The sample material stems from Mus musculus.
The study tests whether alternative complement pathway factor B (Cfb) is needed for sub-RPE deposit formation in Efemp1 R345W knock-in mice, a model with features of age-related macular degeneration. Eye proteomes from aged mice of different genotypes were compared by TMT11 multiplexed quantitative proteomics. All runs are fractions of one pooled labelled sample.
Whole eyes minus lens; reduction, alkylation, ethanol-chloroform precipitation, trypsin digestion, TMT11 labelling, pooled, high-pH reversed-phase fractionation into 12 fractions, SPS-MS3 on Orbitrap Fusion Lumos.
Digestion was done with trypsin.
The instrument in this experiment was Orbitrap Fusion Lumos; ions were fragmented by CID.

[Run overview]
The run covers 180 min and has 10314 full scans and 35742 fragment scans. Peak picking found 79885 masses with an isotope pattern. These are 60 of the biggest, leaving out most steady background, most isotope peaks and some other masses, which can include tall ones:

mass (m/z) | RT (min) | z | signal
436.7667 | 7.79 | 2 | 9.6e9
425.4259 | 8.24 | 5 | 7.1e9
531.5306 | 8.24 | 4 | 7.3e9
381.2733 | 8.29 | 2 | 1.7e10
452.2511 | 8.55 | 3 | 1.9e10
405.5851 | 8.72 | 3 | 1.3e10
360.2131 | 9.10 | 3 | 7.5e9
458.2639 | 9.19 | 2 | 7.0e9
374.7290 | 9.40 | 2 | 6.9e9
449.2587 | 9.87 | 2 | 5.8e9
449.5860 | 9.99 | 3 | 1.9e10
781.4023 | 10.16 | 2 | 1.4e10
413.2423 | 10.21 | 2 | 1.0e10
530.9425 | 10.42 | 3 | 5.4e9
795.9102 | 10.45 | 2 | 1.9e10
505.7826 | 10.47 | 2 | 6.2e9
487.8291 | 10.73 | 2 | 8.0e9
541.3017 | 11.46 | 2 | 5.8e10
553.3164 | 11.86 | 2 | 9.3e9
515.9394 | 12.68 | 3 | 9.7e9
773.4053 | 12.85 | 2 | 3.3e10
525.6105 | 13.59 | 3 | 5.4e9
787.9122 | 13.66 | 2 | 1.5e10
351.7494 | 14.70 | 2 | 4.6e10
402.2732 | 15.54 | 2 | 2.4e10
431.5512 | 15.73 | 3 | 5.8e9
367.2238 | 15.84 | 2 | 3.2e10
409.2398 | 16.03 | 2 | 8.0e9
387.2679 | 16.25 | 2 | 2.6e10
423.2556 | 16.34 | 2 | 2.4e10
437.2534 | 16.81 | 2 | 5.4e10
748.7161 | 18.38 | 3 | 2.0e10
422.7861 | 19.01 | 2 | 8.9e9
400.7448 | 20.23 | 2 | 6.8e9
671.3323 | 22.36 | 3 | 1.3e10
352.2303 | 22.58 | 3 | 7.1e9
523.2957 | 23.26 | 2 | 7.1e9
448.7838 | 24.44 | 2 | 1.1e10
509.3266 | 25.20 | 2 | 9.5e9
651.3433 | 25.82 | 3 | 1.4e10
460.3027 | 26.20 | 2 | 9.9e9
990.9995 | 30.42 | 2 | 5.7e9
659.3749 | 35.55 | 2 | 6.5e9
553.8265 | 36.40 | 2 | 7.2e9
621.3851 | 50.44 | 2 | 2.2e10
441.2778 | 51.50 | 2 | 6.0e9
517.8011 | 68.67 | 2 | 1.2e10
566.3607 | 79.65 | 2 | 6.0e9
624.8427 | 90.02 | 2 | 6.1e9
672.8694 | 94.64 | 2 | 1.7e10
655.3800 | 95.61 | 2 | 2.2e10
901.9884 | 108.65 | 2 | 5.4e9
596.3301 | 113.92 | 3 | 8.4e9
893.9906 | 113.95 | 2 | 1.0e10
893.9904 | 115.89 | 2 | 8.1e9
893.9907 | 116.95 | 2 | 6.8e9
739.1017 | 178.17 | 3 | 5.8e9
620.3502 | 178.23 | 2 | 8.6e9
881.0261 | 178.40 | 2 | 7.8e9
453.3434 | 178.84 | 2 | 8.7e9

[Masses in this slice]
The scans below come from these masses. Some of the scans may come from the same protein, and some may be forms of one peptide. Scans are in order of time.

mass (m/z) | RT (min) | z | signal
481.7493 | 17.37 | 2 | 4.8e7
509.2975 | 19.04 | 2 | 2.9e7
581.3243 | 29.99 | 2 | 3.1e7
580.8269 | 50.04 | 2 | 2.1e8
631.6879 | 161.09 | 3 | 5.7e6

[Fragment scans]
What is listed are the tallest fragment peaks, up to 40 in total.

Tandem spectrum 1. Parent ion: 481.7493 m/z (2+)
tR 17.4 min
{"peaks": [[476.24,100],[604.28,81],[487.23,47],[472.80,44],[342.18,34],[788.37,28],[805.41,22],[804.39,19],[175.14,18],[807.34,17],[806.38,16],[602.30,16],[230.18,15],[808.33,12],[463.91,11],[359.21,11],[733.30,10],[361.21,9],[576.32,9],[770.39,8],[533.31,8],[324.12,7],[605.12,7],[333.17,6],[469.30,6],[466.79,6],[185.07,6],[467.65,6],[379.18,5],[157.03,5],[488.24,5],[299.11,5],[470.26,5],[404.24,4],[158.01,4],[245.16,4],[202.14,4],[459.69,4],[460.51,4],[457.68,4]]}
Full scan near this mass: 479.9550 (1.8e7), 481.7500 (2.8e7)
Top hit: [+229.1629]-MDGAPSR, 0.98
Explained peaks:
m/z 342.18: y3-NH3
m/z 359.21: y3
m/z 361.21: b1
m/z 476.24: b2
m/z 602.30: y6
m/z 604.28: b4
m/z 770.39: b6-H2O
m/z 788.37: b6

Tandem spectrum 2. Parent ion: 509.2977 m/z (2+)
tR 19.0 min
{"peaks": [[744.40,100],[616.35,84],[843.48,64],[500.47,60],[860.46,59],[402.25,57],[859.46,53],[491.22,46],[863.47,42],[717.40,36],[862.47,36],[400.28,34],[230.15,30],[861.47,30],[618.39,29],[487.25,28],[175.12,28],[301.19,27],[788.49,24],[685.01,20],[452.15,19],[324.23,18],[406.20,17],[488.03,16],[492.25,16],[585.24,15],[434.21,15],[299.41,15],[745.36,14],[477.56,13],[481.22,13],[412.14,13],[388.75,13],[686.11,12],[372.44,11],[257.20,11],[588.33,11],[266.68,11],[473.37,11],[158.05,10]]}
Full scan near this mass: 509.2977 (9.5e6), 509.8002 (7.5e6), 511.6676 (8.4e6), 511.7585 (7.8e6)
Top hit: [+229.1629]-AVSEQVR, 0.99
Explained peaks:
m/z 175.12: y1
m/z 400.28: b2
m/z 402.25: y3
m/z 616.35: b4
m/z 717.40: y6
m/z 744.40: b5
m/z 843.48: b6

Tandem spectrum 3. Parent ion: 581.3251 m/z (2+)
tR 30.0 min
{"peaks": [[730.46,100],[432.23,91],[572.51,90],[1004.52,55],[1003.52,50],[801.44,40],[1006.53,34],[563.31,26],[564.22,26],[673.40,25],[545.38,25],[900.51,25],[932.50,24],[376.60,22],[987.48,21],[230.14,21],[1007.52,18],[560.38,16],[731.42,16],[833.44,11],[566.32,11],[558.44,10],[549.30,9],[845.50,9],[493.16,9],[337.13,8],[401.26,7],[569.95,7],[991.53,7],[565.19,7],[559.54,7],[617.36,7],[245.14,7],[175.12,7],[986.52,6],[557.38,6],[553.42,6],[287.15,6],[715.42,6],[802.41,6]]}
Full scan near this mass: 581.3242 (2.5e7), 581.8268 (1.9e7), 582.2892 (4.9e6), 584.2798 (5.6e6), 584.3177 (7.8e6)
Top hit: [+229.1629]-SDLQQVSR, 0.99
Explained peaks:
m/z 175.12: y1
m/z 245.14: y4++
m/z 432.23: b2
m/z 617.36: y5
m/z 673.40: b4
m/z 730.46: y6
m/z 801.44: b5
m/z 900.51: b6

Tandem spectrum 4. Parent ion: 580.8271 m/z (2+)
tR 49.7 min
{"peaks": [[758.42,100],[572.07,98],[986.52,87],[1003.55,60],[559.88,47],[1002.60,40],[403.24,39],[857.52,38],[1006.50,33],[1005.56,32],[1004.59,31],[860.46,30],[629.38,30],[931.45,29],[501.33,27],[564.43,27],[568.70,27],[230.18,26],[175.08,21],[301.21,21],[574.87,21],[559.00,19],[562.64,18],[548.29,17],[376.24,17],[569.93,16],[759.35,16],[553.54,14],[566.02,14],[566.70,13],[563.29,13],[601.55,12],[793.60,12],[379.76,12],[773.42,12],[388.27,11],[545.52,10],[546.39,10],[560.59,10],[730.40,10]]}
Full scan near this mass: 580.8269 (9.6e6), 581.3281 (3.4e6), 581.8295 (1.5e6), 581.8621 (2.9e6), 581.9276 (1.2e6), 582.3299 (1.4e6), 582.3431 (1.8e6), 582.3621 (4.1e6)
Top hit: [+229.1629]-ASLQEVER, 0.99
Explained peaks:
m/z 301.21: b1
m/z 403.24: y3
m/z 501.33: b3
m/z 629.38: b4
m/z 758.42: b5
m/z 773.42: y6
m/z 857.52: b6
m/z 860.46: y7
m/z 986.52: b7

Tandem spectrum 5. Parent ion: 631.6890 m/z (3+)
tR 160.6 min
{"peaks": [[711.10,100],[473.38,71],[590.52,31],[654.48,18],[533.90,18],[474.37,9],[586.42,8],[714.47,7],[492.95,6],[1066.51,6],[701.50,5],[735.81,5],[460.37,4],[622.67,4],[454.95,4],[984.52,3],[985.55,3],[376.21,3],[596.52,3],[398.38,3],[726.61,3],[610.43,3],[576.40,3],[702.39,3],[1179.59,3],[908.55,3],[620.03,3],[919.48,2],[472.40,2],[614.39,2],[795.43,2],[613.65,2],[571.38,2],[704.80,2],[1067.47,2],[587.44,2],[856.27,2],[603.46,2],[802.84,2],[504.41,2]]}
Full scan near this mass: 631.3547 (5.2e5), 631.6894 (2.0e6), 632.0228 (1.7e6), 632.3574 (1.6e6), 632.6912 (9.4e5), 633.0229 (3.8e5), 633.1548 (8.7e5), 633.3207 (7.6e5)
Top hit: [+229.1629]-GEVQM[+15.9949]EFIQLPK[+229.1629], 0.90
Explained peaks:
m/z 586.42: y3
m/z 714.47: y4
m/z 795.43: y11-NH3++
m/z 1066.51: b7
m/z 1179.59: b8

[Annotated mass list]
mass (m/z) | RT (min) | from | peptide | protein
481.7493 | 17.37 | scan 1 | [+229.1629]-MDGAPSR | Ptbp2
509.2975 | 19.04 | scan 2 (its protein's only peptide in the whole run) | [+229.1629]-AVSEQVR | Ikbkg (rests on one peptide)
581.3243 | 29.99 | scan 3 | [+229.1629]-SDLQQVSR | Lamtor1
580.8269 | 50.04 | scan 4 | [+229.1629]-ASLQEVER | Crocc
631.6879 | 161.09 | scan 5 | [+229.1629]-GEVQM[+15.9949]EFIQLPK[+229.1629] | Map2